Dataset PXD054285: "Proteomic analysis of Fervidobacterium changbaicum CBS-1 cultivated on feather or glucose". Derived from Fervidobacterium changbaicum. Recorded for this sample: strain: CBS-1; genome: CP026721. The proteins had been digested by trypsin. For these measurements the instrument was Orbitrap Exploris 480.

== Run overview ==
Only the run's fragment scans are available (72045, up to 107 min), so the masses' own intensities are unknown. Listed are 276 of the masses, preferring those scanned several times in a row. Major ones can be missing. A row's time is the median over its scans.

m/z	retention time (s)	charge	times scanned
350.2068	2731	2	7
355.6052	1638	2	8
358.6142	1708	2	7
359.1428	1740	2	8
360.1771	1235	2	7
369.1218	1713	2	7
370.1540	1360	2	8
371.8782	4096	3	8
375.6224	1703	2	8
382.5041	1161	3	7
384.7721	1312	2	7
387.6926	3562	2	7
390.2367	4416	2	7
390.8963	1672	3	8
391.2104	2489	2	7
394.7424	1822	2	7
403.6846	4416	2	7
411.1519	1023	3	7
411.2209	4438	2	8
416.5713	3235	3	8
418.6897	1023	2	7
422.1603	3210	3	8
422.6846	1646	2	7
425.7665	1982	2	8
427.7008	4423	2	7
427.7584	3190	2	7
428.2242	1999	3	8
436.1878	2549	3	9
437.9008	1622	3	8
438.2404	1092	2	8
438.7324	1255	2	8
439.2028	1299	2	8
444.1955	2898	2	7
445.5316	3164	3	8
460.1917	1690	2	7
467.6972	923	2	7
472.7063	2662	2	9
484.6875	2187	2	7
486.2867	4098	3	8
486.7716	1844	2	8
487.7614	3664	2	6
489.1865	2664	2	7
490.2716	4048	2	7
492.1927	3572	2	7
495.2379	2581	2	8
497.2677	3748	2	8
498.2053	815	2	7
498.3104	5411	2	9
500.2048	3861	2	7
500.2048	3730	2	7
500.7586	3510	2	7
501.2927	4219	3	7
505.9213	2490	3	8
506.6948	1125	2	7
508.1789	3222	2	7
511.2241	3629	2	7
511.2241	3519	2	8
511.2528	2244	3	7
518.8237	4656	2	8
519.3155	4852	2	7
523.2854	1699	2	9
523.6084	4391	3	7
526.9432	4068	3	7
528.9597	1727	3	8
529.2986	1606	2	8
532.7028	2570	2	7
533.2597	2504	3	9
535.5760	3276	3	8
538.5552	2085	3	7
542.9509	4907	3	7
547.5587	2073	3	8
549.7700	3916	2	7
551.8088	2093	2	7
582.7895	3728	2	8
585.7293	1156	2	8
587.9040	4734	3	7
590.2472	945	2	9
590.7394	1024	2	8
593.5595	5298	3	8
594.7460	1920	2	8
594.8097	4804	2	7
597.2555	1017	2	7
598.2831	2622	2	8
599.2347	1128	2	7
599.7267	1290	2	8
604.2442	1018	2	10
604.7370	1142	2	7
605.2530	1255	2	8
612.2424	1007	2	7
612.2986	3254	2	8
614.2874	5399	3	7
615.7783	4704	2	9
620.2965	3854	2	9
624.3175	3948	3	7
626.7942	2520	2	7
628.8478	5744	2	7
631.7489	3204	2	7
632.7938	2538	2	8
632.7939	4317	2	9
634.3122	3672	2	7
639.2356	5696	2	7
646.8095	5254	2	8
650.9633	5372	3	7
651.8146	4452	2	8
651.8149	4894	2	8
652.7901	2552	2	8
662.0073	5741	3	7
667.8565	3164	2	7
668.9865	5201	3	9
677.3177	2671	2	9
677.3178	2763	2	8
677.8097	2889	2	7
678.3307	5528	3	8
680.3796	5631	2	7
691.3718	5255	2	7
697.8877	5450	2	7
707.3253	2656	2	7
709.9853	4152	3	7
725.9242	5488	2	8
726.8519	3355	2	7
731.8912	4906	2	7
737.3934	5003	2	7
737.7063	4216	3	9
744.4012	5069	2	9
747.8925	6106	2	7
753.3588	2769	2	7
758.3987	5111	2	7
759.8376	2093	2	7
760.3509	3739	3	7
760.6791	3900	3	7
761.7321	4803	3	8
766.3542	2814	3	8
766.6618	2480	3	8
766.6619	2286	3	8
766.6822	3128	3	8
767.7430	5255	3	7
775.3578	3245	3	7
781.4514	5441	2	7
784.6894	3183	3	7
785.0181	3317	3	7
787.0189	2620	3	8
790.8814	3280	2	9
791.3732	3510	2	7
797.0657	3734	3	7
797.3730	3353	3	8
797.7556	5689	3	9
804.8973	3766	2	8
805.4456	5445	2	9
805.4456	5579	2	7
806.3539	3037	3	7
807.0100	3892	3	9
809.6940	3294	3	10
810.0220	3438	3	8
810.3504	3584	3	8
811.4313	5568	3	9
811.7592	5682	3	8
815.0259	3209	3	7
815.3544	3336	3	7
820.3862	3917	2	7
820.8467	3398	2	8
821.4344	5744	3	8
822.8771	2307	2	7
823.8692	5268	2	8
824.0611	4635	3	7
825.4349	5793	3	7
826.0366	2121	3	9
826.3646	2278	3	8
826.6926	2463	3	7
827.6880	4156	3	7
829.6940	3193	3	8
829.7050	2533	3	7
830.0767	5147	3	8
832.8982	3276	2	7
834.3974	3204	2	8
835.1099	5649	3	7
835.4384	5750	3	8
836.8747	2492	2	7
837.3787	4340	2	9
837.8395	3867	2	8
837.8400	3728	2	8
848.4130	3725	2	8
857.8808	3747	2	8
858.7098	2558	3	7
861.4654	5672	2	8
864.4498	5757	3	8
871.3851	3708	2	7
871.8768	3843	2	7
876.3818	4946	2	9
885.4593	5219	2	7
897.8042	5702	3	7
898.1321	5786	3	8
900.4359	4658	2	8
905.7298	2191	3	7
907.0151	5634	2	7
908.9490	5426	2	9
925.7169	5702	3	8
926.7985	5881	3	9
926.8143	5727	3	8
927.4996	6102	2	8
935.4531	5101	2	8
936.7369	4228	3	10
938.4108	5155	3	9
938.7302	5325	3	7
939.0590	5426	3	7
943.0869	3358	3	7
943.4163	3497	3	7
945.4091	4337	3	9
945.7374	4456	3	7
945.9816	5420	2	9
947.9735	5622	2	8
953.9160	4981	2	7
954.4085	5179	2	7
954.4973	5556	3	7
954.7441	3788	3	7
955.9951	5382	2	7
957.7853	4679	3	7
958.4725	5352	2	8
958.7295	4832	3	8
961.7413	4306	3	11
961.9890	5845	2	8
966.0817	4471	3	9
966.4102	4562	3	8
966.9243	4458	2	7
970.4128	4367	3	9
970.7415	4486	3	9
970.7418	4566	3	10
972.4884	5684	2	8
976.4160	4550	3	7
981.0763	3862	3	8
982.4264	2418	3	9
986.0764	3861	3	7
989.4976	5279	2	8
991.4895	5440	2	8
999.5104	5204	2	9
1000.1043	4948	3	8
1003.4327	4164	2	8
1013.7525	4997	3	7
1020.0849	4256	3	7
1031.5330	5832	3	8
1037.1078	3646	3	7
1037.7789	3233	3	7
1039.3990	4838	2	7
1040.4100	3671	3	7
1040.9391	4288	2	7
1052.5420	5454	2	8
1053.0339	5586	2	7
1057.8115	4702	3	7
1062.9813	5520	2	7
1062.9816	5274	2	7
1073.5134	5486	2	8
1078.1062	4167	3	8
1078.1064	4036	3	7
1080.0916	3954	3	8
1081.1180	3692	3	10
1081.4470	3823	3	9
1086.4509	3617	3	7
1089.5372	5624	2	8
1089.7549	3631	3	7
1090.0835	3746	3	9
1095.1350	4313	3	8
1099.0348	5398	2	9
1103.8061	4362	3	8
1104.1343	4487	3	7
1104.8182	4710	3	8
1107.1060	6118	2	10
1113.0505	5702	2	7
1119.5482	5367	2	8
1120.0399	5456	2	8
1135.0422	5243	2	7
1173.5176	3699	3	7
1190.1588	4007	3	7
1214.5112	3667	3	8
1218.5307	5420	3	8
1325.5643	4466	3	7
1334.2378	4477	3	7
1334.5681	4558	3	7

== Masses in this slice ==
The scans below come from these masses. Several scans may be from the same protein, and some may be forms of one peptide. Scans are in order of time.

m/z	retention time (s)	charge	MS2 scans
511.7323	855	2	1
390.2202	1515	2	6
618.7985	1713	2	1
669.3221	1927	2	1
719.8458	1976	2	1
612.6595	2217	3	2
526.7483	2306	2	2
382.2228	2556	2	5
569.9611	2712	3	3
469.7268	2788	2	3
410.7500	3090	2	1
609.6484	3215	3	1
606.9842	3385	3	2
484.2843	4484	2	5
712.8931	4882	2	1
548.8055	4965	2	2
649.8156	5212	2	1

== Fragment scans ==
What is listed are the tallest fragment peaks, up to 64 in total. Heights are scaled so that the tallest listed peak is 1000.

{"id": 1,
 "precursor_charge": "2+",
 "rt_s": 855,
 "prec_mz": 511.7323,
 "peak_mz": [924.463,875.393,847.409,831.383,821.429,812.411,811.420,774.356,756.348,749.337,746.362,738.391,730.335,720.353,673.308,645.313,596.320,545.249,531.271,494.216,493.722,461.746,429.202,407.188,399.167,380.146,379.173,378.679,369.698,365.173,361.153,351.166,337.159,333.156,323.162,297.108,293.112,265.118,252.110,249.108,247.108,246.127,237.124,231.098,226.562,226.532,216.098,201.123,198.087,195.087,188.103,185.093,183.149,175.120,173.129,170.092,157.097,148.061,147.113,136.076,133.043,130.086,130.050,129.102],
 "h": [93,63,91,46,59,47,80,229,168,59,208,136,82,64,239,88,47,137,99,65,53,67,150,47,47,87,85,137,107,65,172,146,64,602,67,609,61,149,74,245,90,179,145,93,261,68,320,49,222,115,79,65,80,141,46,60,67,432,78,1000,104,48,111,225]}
Proposed peptides:
1. C[+57.0215]LRDQTTE 98%
Protein: Ig-like domain (Group 3) (CBS1_04245, A0ABX5QRR5)
Annotated peaks:
130.05 y1-H2O
133.04 a1
148.06 y1
231.10 y2-H2O
246.13 a2
249.11 y2
337.16 b5++
378.68 b6-H2O++
379.17 b6-NH3++
429.20 b7-H2O++
545.25 b4
645.31 a5
673.31 b5
746.36 a6
749.34 y6
756.35 b6-H2O
774.36 b6

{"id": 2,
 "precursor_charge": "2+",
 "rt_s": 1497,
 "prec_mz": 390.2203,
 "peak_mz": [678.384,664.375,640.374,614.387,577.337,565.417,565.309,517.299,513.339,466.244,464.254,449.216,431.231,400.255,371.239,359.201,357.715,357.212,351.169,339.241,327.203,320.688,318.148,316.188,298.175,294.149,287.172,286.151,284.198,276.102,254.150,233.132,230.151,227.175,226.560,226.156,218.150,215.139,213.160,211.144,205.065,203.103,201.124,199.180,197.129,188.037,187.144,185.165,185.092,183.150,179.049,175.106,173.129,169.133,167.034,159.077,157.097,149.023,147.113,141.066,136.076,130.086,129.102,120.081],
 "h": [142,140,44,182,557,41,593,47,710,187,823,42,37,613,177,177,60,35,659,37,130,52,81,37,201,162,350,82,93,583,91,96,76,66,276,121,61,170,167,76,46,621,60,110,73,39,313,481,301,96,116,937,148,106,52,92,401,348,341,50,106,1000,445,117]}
Proposed peptides:
1. TTILGM[+15.9949]K 50%
2. TTLLGM[+15.9949]K 50%
Protein: Ig-like domain (Group 3) (CBS1_04245, A0ABX5QRR5)
Annotated peaks, taking the likeliest candidate:
129.10 y1-H2O
130.09 y1-NH3
147.11 y1
175.11 a2
185.09 b2-H2O
203.10 b2
230.15 y2-CH4SO
284.20 internal ILG
287.17 y3-CH4SO
294.15 y2
298.18 b3-H2O
316.19 b3
318.15 internal LGM[+15.9949]
351.17 y3
400.26 y4-CH4SO
431.23 internal ILGM[+15.9949]
464.25 y4
513.34 y5-CH4SO
577.34 y5
614.39 y6-CH4SO
678.38 y6

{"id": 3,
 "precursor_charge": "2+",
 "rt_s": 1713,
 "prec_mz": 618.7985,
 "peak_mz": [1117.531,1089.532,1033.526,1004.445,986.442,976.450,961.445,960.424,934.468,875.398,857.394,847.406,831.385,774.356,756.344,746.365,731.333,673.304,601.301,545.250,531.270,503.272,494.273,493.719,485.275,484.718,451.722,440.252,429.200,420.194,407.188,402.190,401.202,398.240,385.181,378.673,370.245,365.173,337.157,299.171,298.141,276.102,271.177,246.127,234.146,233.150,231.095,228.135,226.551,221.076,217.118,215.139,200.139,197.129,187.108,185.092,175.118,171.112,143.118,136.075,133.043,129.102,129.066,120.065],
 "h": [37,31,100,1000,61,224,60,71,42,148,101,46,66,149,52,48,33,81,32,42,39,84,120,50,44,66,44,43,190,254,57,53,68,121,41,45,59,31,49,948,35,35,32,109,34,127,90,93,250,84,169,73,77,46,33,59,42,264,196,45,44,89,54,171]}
Relative to scan 1, the neutral mass is about 214.13 Da heavier. Recurring here: that scan's b4, b5, b5++ and b6.
Proposed peptides:
1. C[+57.0215]LRDQTTEIT 99%
Protein: Ig-like domain (Group 3) (CBS1_04245, A0ABX5QRR5)
Annotated peaks:
120.07 y1
133.04 a1
215.14 y2-H2O
233.15 y2
246.13 a2
337.16 b5++
378.67 b6-H2O++
429.20 b7-H2O++
493.72 b8-H2O++
545.25 b4
673.30 b5
746.37 a6
756.34 b6-H2O
774.36 b6
847.41 a7
857.39 b7-H2O
875.40 b7
976.45 a8
986.44 b8-H2O
1004.45 b8
1089.53 a9
1117.53 b9

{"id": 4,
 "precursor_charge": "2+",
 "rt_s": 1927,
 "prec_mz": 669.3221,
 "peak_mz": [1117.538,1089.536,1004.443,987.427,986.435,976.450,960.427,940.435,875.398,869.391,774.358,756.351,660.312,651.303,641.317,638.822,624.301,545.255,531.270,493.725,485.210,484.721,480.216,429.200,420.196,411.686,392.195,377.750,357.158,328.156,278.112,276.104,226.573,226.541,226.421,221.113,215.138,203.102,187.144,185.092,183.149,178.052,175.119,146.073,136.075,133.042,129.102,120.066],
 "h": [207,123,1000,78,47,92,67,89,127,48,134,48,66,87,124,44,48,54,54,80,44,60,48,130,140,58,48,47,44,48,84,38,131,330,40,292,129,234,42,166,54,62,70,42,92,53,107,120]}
Compared with scan 3, this peptide measures about 101.05 Da heavier. Recurring here: scan 3's b4, b6, b7, b8, b9 and y1.
Proposed peptides:
1. C[+57.0215]LRDQTTEITT 99%
Protein: Ig-like domain (Group 3) (CBS1_04245, A0ABX5QRR5)
Annotated peaks:
120.07 y1
133.04 a1
187.14 internal IT-CO
203.10 y2-H2O
215.14 internal IT
221.11 y2
328.16 b5-H2O++
429.20 b7-H2O++
493.73 b8-H2O++
545.26 b4
660.31 prec-H2O++
756.35 b6-H2O
774.36 b6
875.40 b7
976.45 a8
986.44 b8-H2O
987.43 b8-NH3
1004.44 b8
1089.54 a9
1117.54 b9

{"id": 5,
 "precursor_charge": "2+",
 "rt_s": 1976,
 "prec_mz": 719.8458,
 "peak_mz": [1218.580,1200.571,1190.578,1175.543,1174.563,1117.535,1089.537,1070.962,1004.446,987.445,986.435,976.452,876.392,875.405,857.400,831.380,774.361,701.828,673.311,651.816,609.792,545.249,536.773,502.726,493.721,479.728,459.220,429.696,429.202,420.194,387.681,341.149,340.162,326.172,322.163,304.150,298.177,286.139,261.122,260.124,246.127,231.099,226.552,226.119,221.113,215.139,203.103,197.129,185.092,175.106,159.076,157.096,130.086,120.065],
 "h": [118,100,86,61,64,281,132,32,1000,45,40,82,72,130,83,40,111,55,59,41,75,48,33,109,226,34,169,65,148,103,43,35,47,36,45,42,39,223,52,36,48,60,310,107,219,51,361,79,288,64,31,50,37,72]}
Relative to scan 4, the neutral mass is about 101.05 Da heavier. Shared peaks include scan 4's b4, b6, b7, b8, b9, y1 and y2.
Proposed peptides:
1. C[+57.0215]LRDQTTEITTT 99%
Protein: Ig-like domain (Group 3) (CBS1_04245, A0ABX5QRR5)
Annotated peaks:
120.07 y1
197.13 internal IT-H2O
203.10 y2-H2O
215.14 internal IT
221.11 y2
231.10 internal TE
246.13 a2
304.15 y3-H2O
322.16 y3
387.68 b6++
429.20 b7-H2O++
429.70 b7-NH3++
493.72 b8-H2O++
502.73 b8++
545.25 b4
609.79 b10++
673.31 b5
774.36 b6
857.40 b7-H2O
875.41 b7
976.45 a8
986.44 b8-H2O
987.45 b8-H2O M+1
1004.45 b8
1089.54 a9
1117.54 b9
1190.58 a10
1200.57 b10-H2O
1218.58 b10

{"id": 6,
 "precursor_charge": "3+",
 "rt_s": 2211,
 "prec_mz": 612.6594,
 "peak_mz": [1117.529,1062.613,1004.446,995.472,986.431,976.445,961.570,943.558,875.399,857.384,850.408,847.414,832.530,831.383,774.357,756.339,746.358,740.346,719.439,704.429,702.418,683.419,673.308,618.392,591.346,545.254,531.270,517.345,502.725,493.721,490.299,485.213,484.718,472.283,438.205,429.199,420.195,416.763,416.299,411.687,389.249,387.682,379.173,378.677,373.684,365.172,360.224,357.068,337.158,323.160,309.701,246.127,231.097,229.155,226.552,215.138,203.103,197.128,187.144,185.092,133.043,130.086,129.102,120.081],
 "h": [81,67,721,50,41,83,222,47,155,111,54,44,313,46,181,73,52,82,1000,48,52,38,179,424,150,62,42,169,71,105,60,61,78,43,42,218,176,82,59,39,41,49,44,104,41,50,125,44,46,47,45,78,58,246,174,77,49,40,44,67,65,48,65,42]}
Relative to scan 5, this peptide measures about 397.28 Da heavier. Shared peaks include that scan's b4, b5, b6, b6++, b7, b8, b8++ and b9. Moved by the same mass: that scan's y1 to 517.35 (y4 here), y2 to 618.39 (y5 here), y3 to 719.44 (y6 here).
Proposed peptides:
1. C[+57.0215]LRDQTTEITTTLRK 99%
Protein: Ig-like domain (Group 3) (CBS1_04245, A0ABX5QRR5)
Annotated peaks:
129.10 y1-H2O
130.09 y1-NH3
133.04 a1
185.09 internal TT-H2O
187.14 internal IT-CO
197.13 internal IT-H2O
203.10 internal TT
215.14 internal IT
231.10 internal TE
246.13 a2
309.70 y5++
337.16 b5++
360.22 y6++
378.68 b6-H2O++
379.17 b6-NH3++
387.68 b6++
416.30 y3
416.76 y7++
429.20 b7-H2O++
438.21 b7++
472.28 y8-H2O++
493.72 b8-H2O++
502.73 b8++
517.35 y4
545.25 b4
618.39 y5
673.31 b5
702.42 y6-NH3
719.44 y6
746.36 a6
756.34 b6-H2O
774.36 b6
832.53 y7
847.41 a7
857.38 b7-H2O
875.40 b7
943.56 y8-H2O
961.57 y8
976.45 a8
986.43 b8-H2O
1004.45 b8
1062.61 y9
1117.53 b9

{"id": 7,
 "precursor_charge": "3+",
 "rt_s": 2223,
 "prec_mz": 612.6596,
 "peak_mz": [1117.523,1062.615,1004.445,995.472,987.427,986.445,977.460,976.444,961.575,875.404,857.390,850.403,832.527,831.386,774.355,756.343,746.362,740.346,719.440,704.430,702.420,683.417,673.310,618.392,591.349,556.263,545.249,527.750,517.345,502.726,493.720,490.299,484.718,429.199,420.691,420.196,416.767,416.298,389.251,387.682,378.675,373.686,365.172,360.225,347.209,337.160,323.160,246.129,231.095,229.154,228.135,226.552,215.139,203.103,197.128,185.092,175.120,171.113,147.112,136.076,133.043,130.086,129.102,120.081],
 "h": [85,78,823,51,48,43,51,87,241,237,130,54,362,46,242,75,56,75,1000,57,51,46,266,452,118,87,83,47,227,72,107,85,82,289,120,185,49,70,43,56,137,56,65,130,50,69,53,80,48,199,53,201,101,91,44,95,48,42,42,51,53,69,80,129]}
Same precursor as scan 6 and at about the same time. Shared peaks include scan 6's y4, y5, y6, y6++, y7, y7++, y8 and y9.
Proposed peptides:
1. C[+57.0215]LRDQTTEITTTLRK 99%
Protein: Ig-like domain (Group 3) (CBS1_04245, A0ABX5QRR5)
Annotated peaks:
129.10 y1-H2O
130.09 y1-NH3
133.04 a1
147.11 y1
185.09 internal TT-H2O
197.13 internal IT-H2O
203.10 internal TT
215.14 internal IT
231.10 internal TE
246.13 a2
337.16 b5++
360.23 y6++
378.68 b6-H2O++
387.68 b6++
416.30 y3
416.77 y7++
429.20 b7-H2O++
493.72 b8-H2O++
502.73 b8++
517.35 y4
545.25 b4
618.39 y5
673.31 b5
702.42 y6-NH3
719.44 y6
746.36 a6
756.34 b6-H2O
774.36 b6
832.53 y7
857.39 b7-H2O
875.40 b7
961.58 y8
976.44 a8
986.45 b8-H2O
987.43 b8-NH3
1004.45 b8
1062.62 y9
1117.52 b9

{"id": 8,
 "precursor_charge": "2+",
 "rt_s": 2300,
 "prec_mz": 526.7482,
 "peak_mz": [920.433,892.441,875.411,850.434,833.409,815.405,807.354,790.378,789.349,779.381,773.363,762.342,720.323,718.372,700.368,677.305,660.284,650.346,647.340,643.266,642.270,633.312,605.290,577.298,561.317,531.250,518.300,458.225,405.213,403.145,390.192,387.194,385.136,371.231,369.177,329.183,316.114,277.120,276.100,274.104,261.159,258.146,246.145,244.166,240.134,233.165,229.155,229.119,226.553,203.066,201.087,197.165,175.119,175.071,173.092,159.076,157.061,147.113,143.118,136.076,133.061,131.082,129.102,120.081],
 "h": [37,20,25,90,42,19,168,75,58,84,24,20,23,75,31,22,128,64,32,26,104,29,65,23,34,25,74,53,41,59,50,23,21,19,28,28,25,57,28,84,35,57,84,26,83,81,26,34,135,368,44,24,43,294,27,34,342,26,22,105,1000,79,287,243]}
Proposed peptides:
1. SDAEKEFLN 99%
Protein: Ig-like domain (Group 3) (CBS1_04245, A0ABX5QRR5)
Annotated peaks:
120.08 immonium F
133.06 y1
173.09 internal AE-CO
175.07 a2
201.09 internal AE
203.07 b2
229.12 y2-NH3
233.17 internal FL-CO
240.13 internal EK-H2O
246.15 y2
258.15 internal EK
261.16 internal FL
274.10 b3
277.12 internal EF
316.11 internal DAE
329.18 internal AEK
385.14 b4-H2O
403.15 b4
405.21 internal KEF
458.23 internal AEKE
518.30 internal KEFL
531.25 b5
642.27 b6-H2O
643.27 b6-NH3
650.35 y5
660.28 b6
779.38 y6
789.35 b7-H2O
807.35 b7
833.41 y7-NH3
850.43 y7
892.44 a8
920.43 b8

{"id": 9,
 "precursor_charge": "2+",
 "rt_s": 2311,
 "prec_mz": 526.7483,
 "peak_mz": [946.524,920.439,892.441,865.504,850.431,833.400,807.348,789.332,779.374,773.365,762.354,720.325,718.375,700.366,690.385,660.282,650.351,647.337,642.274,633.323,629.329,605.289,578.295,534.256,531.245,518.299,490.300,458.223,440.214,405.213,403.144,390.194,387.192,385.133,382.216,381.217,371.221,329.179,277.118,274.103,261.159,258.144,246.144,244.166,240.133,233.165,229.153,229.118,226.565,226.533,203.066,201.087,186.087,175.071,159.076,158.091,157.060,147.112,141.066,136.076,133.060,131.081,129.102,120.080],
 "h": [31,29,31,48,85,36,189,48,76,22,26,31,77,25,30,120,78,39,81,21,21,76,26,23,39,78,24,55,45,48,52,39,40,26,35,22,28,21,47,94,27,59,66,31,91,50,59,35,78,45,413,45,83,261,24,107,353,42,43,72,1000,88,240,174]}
The same precursor as scan 8 and at about the same time. Recurring here: that scan's b5, b6, b7, b8, y1, y2, y5 and y7.
Proposed peptides:
1. SDAEKEFLN 99%
Protein: Ig-like domain (Group 3) (CBS1_04245, A0ABX5QRR5)
Annotated peaks:
120.08 immonium F
133.06 y1
175.07 a2
201.09 internal AE
203.07 b2
229.12 y2-NH3
233.17 internal FL-CO
240.13 internal EK-H2O
246.14 y2
258.14 internal EK
261.16 internal FL
274.10 b3
277.12 internal EF
329.18 internal AEK
385.13 b4-H2O
390.19 y6++
403.14 b4
405.21 internal KEF
458.22 internal AEKE
518.30 internal KEFL
531.25 b5
534.26 internal EKEF
633.32 y5-NH3
642.27 b6-H2O
650.35 y5
660.28 b6
762.35 y6-NH3
789.33 b7-H2O
807.35 b7
833.40 y7-NH3
850.43 y7
892.44 a8
920.44 b8

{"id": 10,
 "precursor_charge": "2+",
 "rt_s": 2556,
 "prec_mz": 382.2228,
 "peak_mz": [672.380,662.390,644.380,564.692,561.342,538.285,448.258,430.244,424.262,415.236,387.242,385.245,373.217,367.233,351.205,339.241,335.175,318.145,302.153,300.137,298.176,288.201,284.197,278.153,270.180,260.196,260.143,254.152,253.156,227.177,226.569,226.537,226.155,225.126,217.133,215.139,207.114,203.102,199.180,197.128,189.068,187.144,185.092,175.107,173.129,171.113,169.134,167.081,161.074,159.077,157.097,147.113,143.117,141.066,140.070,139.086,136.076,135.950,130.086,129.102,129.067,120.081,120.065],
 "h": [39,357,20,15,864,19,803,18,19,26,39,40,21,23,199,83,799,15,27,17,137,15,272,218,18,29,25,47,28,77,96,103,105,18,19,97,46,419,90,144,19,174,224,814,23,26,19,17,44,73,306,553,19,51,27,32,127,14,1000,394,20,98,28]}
Proposed peptides:
1. TTILGMK 50%
2. TTLLGMK 50%
Protein: Ig-like domain (Group 3) (CBS1_04245, A0ABX5QRR5)
Annotated peaks, taking the likeliest candidate:
129.10 y1-H2O
130.09 y1-NH3
143.12 internal LG-CO
147.11 y1
161.07 internal GM-CO
171.11 internal LG
175.11 a2
185.09 b2-H2O
187.14 internal TI-CO
189.07 internal GM
197.13 internal TI-H2O
199.18 internal IL-CO
203.10 b2
215.14 internal TI
227.18 internal IL
260.14 y2-H2O
278.15 y2
284.20 internal ILG
298.18 b3-H2O
302.15 internal LGM
318.15 y3-NH3
335.18 y3
373.22 prec-H2O++
385.25 internal TILG
415.24 internal ILGM
448.26 y4
561.34 y5
644.38 y6-H2O
662.39 y6

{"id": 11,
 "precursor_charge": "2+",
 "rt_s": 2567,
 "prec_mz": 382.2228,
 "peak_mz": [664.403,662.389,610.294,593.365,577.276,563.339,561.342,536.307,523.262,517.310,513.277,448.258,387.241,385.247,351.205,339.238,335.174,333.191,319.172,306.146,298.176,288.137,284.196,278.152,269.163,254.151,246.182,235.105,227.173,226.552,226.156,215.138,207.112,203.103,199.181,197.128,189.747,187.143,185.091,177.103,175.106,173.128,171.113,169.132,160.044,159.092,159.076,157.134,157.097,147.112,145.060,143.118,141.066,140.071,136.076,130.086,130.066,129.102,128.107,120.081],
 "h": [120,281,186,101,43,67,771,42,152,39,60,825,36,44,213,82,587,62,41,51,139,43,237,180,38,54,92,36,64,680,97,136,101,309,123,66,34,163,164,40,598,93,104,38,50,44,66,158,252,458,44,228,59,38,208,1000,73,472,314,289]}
Proposed peptides:
1. TTILGMK 50%
2. TTLLGMK 50%
Protein: Ig-like domain (Group 3) (CBS1_04245, A0ABX5QRR5)
Annotated peaks, taking the likeliest candidate:
129.10 y1-H2O
130.09 y1-NH3
143.12 internal LG-CO
147.11 y1
171.11 internal LG
175.11 a2
185.09 b2-H2O
187.14 internal TI-CO
197.13 internal TI-H2O
199.18 internal IL-CO
203.10 b2
215.14 internal TI
227.17 internal IL
278.15 y2
284.20 internal ILG
298.18 b3-H2O
335.17 y3
385.25 internal TILG
448.26 y4
561.34 y5
662.39 y6

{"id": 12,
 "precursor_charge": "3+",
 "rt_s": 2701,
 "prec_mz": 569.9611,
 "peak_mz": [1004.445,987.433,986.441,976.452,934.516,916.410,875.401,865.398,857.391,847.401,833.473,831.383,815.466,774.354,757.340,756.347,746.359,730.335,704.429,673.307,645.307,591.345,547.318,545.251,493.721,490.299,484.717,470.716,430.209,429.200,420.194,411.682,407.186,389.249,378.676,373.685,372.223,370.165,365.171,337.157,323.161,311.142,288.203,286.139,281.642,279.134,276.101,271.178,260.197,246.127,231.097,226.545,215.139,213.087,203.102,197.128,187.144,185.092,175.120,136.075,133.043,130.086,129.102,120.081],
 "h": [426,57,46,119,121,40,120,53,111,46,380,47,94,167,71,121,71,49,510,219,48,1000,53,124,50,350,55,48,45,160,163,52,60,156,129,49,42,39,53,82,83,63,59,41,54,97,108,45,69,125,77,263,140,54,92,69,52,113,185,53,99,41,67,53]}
Relative to scan 6, the neutral mass is about 128.09 Da lighter. The peaks in common include scan 6's b4, b5, b5++, b6, b7 and b8. Shifted by that mass: scan 6's y3 to 288.20 (y2 here), y4 to 389.25 (y3 here), y5 to 490.30 (y4 here), y6 to 591.35 (y5 here), y7 to 704.43 (y6 here).
Proposed peptides:
1. C[+57.0215]LRDQTTEITTTLR 99%
Protein: Ig-like domain (Group 3) (CBS1_04245, A0ABX5QRR5)
Annotated peaks:
133.04 a1
175.12 y1
185.09 internal TT-H2O
187.14 internal IT-CO
197.13 internal IT-H2O
203.10 internal TT
213.09 internal TE-H2O
215.14 internal IT
231.10 internal TE
246.13 a2
271.18 y2-NH3
288.20 y2
337.16 b5++
372.22 y3-NH3
378.68 b6-H2O++
389.25 y3
429.20 b7-H2O++
490.30 y4
493.72 b8-H2O++
545.25 b4
591.35 y5
673.31 b5
704.43 y6
746.36 a6
756.35 b6-H2O
774.35 b6
815.47 y7-H2O
833.47 y7
857.39 b7-H2O
875.40 b7
934.52 y8
976.45 a8
986.44 b8-H2O
1004.45 b8

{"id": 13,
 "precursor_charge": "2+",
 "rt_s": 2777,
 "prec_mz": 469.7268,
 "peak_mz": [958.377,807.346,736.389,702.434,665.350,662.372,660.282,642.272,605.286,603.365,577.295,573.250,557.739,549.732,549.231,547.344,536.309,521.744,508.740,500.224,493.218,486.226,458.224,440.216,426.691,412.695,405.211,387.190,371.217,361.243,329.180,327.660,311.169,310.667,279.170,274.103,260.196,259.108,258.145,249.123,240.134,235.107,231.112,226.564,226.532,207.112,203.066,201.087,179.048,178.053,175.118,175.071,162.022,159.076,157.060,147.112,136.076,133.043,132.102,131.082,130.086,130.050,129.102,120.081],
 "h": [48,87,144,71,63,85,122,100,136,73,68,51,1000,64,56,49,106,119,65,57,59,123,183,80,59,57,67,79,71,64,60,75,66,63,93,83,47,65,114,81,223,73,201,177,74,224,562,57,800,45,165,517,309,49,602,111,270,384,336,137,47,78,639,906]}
Against scan 8, the neutral mass is about 114.04 Da lighter. The peaks in common include that scan's b2, b3, b6 and b7. Shifted by that mass: that scan's y2 to 132.10 (y1 here), y5 to 536.31 (y4 here), y6 to 665.35 (y5 here), y7 to 736.39 (y6 here).
Proposed peptides:
1. SDAEKEFL 95%
Protein: Ig-like domain (Group 3) (CBS1_04245, A0ABX5QRR5)
Annotated peaks:
120.08 immonium F
132.10 y1
175.07 a2
203.07 b2
274.10 b3
279.17 y2
311.17 internal AEK-H2O
329.18 internal AEK
405.21 internal KEF
458.22 internal AEKE
536.31 y4
642.27 b6-H2O
660.28 b6
665.35 y5
736.39 y6
807.35 b7

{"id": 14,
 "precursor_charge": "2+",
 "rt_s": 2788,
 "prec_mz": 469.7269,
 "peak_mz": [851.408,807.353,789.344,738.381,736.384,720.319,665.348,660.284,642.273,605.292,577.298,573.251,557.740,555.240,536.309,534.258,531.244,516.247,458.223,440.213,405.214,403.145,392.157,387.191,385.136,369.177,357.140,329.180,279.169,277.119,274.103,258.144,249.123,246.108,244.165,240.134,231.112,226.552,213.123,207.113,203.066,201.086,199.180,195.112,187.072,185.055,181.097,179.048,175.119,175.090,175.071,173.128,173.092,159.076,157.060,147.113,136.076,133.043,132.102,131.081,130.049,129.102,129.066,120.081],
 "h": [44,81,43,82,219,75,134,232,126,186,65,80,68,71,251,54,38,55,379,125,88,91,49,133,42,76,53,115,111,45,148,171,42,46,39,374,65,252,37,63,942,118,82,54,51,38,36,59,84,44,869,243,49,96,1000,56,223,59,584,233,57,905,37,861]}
The same precursor as scan 13 and at about the same time. The peaks in common include that scan's b3, b6, b7, y1, y2, y4, y5 and y6.
Proposed peptides:
1. SDAEKEFL 99%
Protein: Ig-like domain (Group 3) (CBS1_04245, A0ABX5QRR5)
Annotated peaks:
120.08 immonium F
132.10 y1
159.08 internal DA-CO
173.09 internal AE-CO
175.07 a2
185.06 b2-H2O
187.07 internal DA
201.09 internal AE
203.07 b2
240.13 internal EK-H2O
246.11 a3
249.12 internal EF-CO
258.14 internal EK
274.10 b3
277.12 internal EF
279.17 y2
329.18 internal AEK
385.14 b4-H2O
403.15 b4
405.21 internal KEF
458.22 internal AEKE
531.24 b5
534.26 internal EKEF
536.31 y4
642.27 b6-H2O
660.28 b6
665.35 y5
736.38 y6
789.34 b7-H2O
807.35 b7
851.41 y7

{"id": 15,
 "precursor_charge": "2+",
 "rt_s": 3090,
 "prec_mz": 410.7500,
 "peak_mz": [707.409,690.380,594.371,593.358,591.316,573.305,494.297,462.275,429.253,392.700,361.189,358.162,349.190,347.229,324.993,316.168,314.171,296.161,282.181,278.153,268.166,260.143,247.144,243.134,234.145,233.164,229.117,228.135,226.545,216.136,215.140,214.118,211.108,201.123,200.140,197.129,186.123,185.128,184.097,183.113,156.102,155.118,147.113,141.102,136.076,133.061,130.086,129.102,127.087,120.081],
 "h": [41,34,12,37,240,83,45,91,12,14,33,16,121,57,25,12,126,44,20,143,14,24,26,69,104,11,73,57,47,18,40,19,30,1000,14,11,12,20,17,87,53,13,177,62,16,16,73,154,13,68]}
Proposed peptides:
1. LNVFISK 99%
Protein: Ig-like domain (Group 3) (CBS1_04245, A0ABX5QRR5)
Annotated peaks:
120.08 immonium F
129.10 y1-H2O
130.09 y1-NH3
147.11 y1
200.14 a2
211.11 b2-NH3
216.14 y2-H2O
228.14 b2
234.15 y2
347.23 y3
361.19 internal NVF
494.30 y4
690.38 y6-NH3
707.41 y6

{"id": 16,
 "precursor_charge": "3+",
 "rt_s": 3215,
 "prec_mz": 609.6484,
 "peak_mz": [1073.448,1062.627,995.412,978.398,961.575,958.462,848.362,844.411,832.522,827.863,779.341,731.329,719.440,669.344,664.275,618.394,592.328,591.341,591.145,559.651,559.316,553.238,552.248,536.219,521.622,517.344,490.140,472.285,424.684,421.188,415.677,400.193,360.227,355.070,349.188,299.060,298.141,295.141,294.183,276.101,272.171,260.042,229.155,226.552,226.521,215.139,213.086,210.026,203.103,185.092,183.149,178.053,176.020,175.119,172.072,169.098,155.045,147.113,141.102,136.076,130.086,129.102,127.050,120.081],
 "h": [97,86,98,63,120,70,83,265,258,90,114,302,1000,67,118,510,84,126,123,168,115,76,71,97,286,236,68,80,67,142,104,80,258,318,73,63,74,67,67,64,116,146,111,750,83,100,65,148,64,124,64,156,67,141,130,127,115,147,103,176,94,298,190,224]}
Relative to scan 6, this peptide measures about 9.03 Da lighter. Shared peaks include scan 6's y4, y5, y6, y6++, y7, y8 and y9. Moved by the same mass: scan 6's b4 to 536.22, b5 to 664.28, b8 to 995.41.
Proposed peptides:
1. C[+47.9847]LRDQTTEITTTLRK 85%
Protein: Ig-like domain (Group 3) (CBS1_04245, A0ABX5QRR5)
Annotated peaks:
129.10 y1-H2O
130.09 y1-NH3
147.11 y1
360.23 y6++
400.19 internal RDQ
421.19 b3
424.68 b7-H2O++
472.29 y8-H2O++
517.34 y4
521.62 y13+++
536.22 b4
559.32 y14+++
559.65 y14+++ M+1
618.39 y5
664.28 b5
719.44 y6
832.52 y7
848.36 b7-H2O
961.58 y8
978.40 b8-NH3
995.41 b8
1062.63 y9

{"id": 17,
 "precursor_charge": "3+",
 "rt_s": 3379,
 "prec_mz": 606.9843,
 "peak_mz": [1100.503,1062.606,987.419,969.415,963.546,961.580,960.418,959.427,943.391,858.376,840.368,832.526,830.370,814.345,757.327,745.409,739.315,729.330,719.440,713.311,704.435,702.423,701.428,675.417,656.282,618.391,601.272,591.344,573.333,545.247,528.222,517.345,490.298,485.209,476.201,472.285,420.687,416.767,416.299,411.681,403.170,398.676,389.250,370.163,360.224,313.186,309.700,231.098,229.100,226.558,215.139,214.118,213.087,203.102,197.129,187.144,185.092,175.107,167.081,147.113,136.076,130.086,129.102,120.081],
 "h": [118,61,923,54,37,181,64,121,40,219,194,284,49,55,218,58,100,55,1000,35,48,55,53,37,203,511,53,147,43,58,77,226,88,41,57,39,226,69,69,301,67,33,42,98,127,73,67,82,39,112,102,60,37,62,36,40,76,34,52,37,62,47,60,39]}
Compared with scan 6, the neutral mass is about 17.03 Da lighter. Shared peaks include that scan's y4, y5, y5++, y6, y6++, y7, y7++ and y9. Moved by the same mass: scan 6's b4 to 528.22, b5 to 656.28, b6 to 757.33, b7 to 858.38, b8 to 987.42.
Proposed peptides:
1. C[+39.9949]LRDQTTEITTTLRK 70%
Protein: Ig-like domain (Group 3) (CBS1_04245, A0ABX5QRR5), if the peptide is right
Annotated peaks:
129.10 y1-H2O
130.09 y1-NH3
147.11 y1
175.11 internal TT-CO
185.09 internal TT-H2O
187.14 internal IT-CO
197.13 internal IT-H2O
203.10 internal TT
213.09 internal TE-H2O
215.14 internal IT
229.10 a2
231.10 internal TE
309.70 y5++
360.22 y6++
370.16 b6-H2O++
416.30 y3
416.77 y7++
420.69 b7-H2O++
472.29 y8-H2O++
485.21 b8-H2O++
517.35 y4
528.22 b4
573.33 y10-H2O++
618.39 y5
656.28 b5
701.43 y6-H2O
719.44 y6
729.33 a6
739.32 b6-H2O
757.33 b6
832.53 y7
840.37 b7-H2O
858.38 b7
959.43 a8
969.42 b8-H2O
987.42 b8
1062.61 y9
1100.50 b9

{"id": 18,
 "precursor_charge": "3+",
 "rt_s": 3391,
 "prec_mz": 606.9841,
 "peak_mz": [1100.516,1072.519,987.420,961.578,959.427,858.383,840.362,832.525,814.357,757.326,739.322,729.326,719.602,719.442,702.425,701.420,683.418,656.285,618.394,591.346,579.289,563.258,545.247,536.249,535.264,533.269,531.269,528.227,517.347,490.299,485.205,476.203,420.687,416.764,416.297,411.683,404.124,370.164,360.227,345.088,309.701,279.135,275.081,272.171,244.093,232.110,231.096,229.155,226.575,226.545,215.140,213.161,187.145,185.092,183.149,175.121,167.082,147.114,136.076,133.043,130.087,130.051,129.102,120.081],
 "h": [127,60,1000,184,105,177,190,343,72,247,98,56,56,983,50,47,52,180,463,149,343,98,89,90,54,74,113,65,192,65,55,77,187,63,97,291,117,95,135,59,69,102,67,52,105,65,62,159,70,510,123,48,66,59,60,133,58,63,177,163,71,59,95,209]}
Relative to scan 6, the neutral mass is about 17.03 Da lighter. Shared peaks include scan 6's y4, y5, y5++, y6, y6++, y7, y7++ and y8. Moved by the same mass: scan 6's b5 to 656.29, b6 to 757.33, b7 to 858.38, b8 to 987.42, b9 to 1100.52.
Proposed peptides:
1. C[+57.0215]LRDQ[-17.0265]TTEITTTLRK 75%
Protein: Ig-like domain (Group 3) (CBS1_04245, A0ABX5QRR5), if the peptide is right
Annotated peaks:
129.10 y1-H2O
130.09 y1-NH3
133.04 a1
147.11 y1
187.15 internal IT-CO
215.14 internal IT
231.10 internal TE
309.70 y5++
360.23 y6++
370.16 b6-H2O++
416.30 y3
416.76 y7++
420.69 b7-H2O++
485.21 b8-H2O++
517.35 y4
528.23 b4-NH3
545.25 b4
618.39 y5
656.29 b5
701.42 y6-H2O
702.43 y6-NH3
719.44 y6
739.32 b6-H2O
757.33 b6
832.53 y7
840.36 b7-H2O
858.38 b7
959.43 a8
961.58 y8
987.42 b8
1100.52 b9

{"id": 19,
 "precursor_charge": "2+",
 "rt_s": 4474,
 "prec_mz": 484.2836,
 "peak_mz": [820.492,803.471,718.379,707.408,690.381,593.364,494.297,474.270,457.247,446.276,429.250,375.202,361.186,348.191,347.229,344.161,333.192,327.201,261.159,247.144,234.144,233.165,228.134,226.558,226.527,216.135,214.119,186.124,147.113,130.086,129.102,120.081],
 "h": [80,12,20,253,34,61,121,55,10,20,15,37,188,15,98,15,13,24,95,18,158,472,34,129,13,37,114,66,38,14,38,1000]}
Against scan 15, the neutral mass is about 147.07 Da heavier. Recurring here: scan 15's y1, y2, y3, y4 and y6. Shifted by that mass: that scan's b2 to 375.20 (b3 here).
Proposed peptides:
1. FLNVFISK 99%
Protein: Ig-like domain (Group 3) (CBS1_04245, A0ABX5QRR5)
Annotated peaks:
120.08 immonium F
129.10 y1-H2O
130.09 y1-NH3
147.11 y1
186.12 internal NV-CO
214.12 internal NV
216.14 y2-H2O
228.13 internal LN
233.17 a2
234.14 y2
247.14 internal VF
261.16 b2
327.20 internal LNV
347.23 y3
348.19 internal FIS
361.19 internal NVF
375.20 b3
446.28 a4
457.25 b4-NH3
474.27 b4
494.30 y4
593.36 y5
690.38 y6-NH3
707.41 y6
803.47 y7-NH3
820.49 y7

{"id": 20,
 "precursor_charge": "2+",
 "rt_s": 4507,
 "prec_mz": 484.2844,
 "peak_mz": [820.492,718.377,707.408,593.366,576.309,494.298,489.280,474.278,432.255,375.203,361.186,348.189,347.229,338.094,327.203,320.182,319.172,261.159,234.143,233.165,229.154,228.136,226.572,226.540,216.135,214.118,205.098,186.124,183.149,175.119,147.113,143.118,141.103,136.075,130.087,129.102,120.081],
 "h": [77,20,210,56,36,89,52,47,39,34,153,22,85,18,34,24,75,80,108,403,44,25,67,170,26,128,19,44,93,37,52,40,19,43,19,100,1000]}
The same precursor as scan 19. Shared peaks include scan 19's b3, y1, y2, y3, y4, y5, y6 and y7.
Proposed peptides:
1. FLNVFISK 99%
Protein: Ig-like domain (Group 3) (CBS1_04245, A0ABX5QRR5)
Annotated peaks:
120.08 immonium F
129.10 y1-H2O
130.09 y1-NH3
147.11 y1
186.12 internal NV-CO
214.12 internal NV
216.14 y2-H2O
228.14 internal LN
233.17 a2
234.14 y2
261.16 b2
327.20 internal LNV
347.23 y3
361.19 internal NVF
375.20 b3
494.30 y4
593.37 y5
707.41 y6
820.49 y7

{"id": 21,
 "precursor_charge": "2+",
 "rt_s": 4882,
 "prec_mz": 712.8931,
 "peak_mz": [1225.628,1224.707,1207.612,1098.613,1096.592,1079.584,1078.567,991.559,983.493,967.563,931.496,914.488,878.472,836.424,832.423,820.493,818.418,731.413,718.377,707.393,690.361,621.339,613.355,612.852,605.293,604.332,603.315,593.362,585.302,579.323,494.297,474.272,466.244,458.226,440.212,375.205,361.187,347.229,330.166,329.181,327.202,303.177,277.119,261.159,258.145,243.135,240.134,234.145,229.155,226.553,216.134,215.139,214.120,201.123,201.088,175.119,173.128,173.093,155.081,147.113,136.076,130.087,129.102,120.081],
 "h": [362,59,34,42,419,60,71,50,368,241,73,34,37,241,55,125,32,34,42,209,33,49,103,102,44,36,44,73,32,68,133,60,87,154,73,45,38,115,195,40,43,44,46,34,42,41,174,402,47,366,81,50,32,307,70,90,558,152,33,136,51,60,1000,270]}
Relative to scan 20, this peptide measures about 457.22 Da heavier. Shared peaks include scan 20's y1, y2, y3, y4, y5 and y7. Moved by the same mass: that scan's b2 to 718.38 (b6 here), b3 to 832.42 (b7 here).
Proposed peptides:
1. AEKEFLNVFISK 99%
Protein: Ig-like domain (Group 3) (CBS1_04245, A0ABX5QRR5)
Annotated peaks:
120.08 immonium F
129.10 y1-H2O
130.09 y1-NH3
147.11 y1
173.09 a2
201.09 b2
216.13 y2-H2O
234.15 y2
327.20 internal LNV
329.18 b3
347.23 y3
361.19 internal NVF
375.21 internal FLN
440.21 b4-H2O
458.23 b4
466.24 b8++
474.27 internal FLNV
494.30 y4
593.36 y5
604.33 y10-NH3++
605.29 b5
612.85 y10++
613.36 y10++ M+1
718.38 b6
820.49 y7
832.42 b7
931.50 b8
967.56 y8
1078.57 b9
1079.58 y9-NH3
1096.59 y9
1224.71 y10

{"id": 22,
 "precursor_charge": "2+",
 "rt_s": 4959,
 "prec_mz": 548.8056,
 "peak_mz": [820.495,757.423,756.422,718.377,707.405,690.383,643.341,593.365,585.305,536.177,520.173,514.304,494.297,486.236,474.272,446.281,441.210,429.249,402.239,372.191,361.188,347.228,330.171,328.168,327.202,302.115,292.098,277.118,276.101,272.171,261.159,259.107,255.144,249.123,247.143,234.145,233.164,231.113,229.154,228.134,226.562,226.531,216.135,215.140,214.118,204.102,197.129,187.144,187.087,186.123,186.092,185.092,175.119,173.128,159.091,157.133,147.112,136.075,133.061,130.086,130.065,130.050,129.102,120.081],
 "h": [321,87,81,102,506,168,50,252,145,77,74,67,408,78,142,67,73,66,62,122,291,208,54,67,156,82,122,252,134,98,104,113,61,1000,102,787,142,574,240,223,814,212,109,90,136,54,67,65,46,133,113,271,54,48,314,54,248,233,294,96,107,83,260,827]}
Against scan 20, the neutral mass is about 129.04 Da heavier. The peaks in common include that scan's y1, y2, y3, y4, y5, y6 and y7.
Proposed peptides:
1. EFLNVFISK 99%
Protein: Ig-like domain (Group 3) (CBS1_04245, A0ABX5QRR5)
Annotated peaks:
120.08 immonium F
129.10 y1-H2O
130.09 y1-NH3
147.11 y1
186.12 internal NV-CO
214.12 internal NV
216.14 y2-H2O
228.13 internal LN
233.16 internal FL-CO
234.15 y2
247.14 internal VF
249.12 a2
259.11 b2-H2O
261.16 internal FL
277.12 b2
327.20 internal LNV
347.23 y3
361.19 internal NVF
372.19 b3-H2O
402.24 y7-NH3++
474.27 internal FLNV
486.24 b4-H2O
494.30 y4
585.31 b5-H2O
593.37 y5
690.38 y6-NH3
707.41 y6
820.50 y7

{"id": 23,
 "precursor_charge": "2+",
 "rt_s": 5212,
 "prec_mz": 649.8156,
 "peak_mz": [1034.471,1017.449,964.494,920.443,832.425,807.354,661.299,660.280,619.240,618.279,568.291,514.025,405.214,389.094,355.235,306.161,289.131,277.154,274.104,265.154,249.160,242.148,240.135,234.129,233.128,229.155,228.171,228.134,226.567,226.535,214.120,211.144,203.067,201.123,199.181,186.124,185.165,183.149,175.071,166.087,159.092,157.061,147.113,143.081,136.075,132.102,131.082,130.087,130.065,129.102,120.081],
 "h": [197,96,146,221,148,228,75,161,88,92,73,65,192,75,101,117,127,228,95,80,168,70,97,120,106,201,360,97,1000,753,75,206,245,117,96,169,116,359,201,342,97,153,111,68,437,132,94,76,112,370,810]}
Against scan 9, this peptide measures about 246.13 Da heavier. Shared peaks include that scan's b2, b3, b6, b7 and b8.
Proposed peptides:
1. SDAEKEFLNVF 99%
Protein: Ig-like domain (Group 3) (CBS1_04245, A0ABX5QRR5)
Annotated peaks:
120.08 immonium F
166.09 y1
175.07 a2
203.07 b2
265.15 y2
274.10 b3
405.21 internal KEF
660.28 b6
807.35 b7
920.44 b8
1017.45 b9-NH3
1034.47 b9

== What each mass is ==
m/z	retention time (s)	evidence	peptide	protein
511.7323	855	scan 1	C[+57.0215]LRDQTTE	Ig-like domain (Group 3) (A0ABX5QRR5)
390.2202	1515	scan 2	TTILGM[+15.9949]K (I or L uncertain)	Ig-like domain (Group 3) (A0ABX5QRR5)
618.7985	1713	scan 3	C[+57.0215]LRDQTTEIT	Ig-like domain (Group 3) (A0ABX5QRR5)
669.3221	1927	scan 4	C[+57.0215]LRDQTTEITT	Ig-like domain (Group 3) (A0ABX5QRR5)
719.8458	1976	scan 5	C[+57.0215]LRDQTTEITTT	Ig-like domain (Group 3) (A0ABX5QRR5)
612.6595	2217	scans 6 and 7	C[+57.0215]LRDQTTEITTTLRK	Ig-like domain (Group 3) (A0ABX5QRR5)
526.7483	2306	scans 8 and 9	SDAEKEFLN	Ig-like domain (Group 3) (A0ABX5QRR5)
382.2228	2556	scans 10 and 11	TTILGMK (I or L uncertain)	Ig-like domain (Group 3) (A0ABX5QRR5)
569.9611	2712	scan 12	C[+57.0215]LRDQTTEITTTLR	Ig-like domain (Group 3) (A0ABX5QRR5)
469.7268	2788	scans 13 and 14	SDAEKEFL	Ig-like domain (Group 3) (A0ABX5QRR5)
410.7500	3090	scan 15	LNVFISK	Ig-like domain (Group 3) (A0ABX5QRR5)
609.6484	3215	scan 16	C[+47.9847]LRDQTTEITTTLRK	Ig-like domain (Group 3) (A0ABX5QRR5)
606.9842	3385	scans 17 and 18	C[+57.0215]LRDQ[-17.0265]TTEITTTLRK (uncertain)	Ig-like domain (Group 3) (A0ABX5QRR5), if the peptide is right
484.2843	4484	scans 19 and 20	FLNVFISK	Ig-like domain (Group 3) (A0ABX5QRR5)
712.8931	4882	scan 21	AEKEFLNVFISK	Ig-like domain (Group 3) (A0ABX5QRR5)
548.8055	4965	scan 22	EFLNVFISK	Ig-like domain (Group 3) (A0ABX5QRR5)
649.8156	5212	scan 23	SDAEKEFLNVF	Ig-like domain (Group 3) (A0ABX5QRR5)

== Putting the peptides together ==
- Scans 1, 2, 3, 4, 5, 6, 7, 8, 9, 10, 11, 12, 13, 14, 15, 16, 19, 20, 21, 22 and 23: 14 peptides of Ig-like domain (Group 3) (CBS1_04245, A0ABX5QRR5). These scans cover residues 165-178 and 184-205 of its 656 residues. Scans 17 and 18 may belong here too.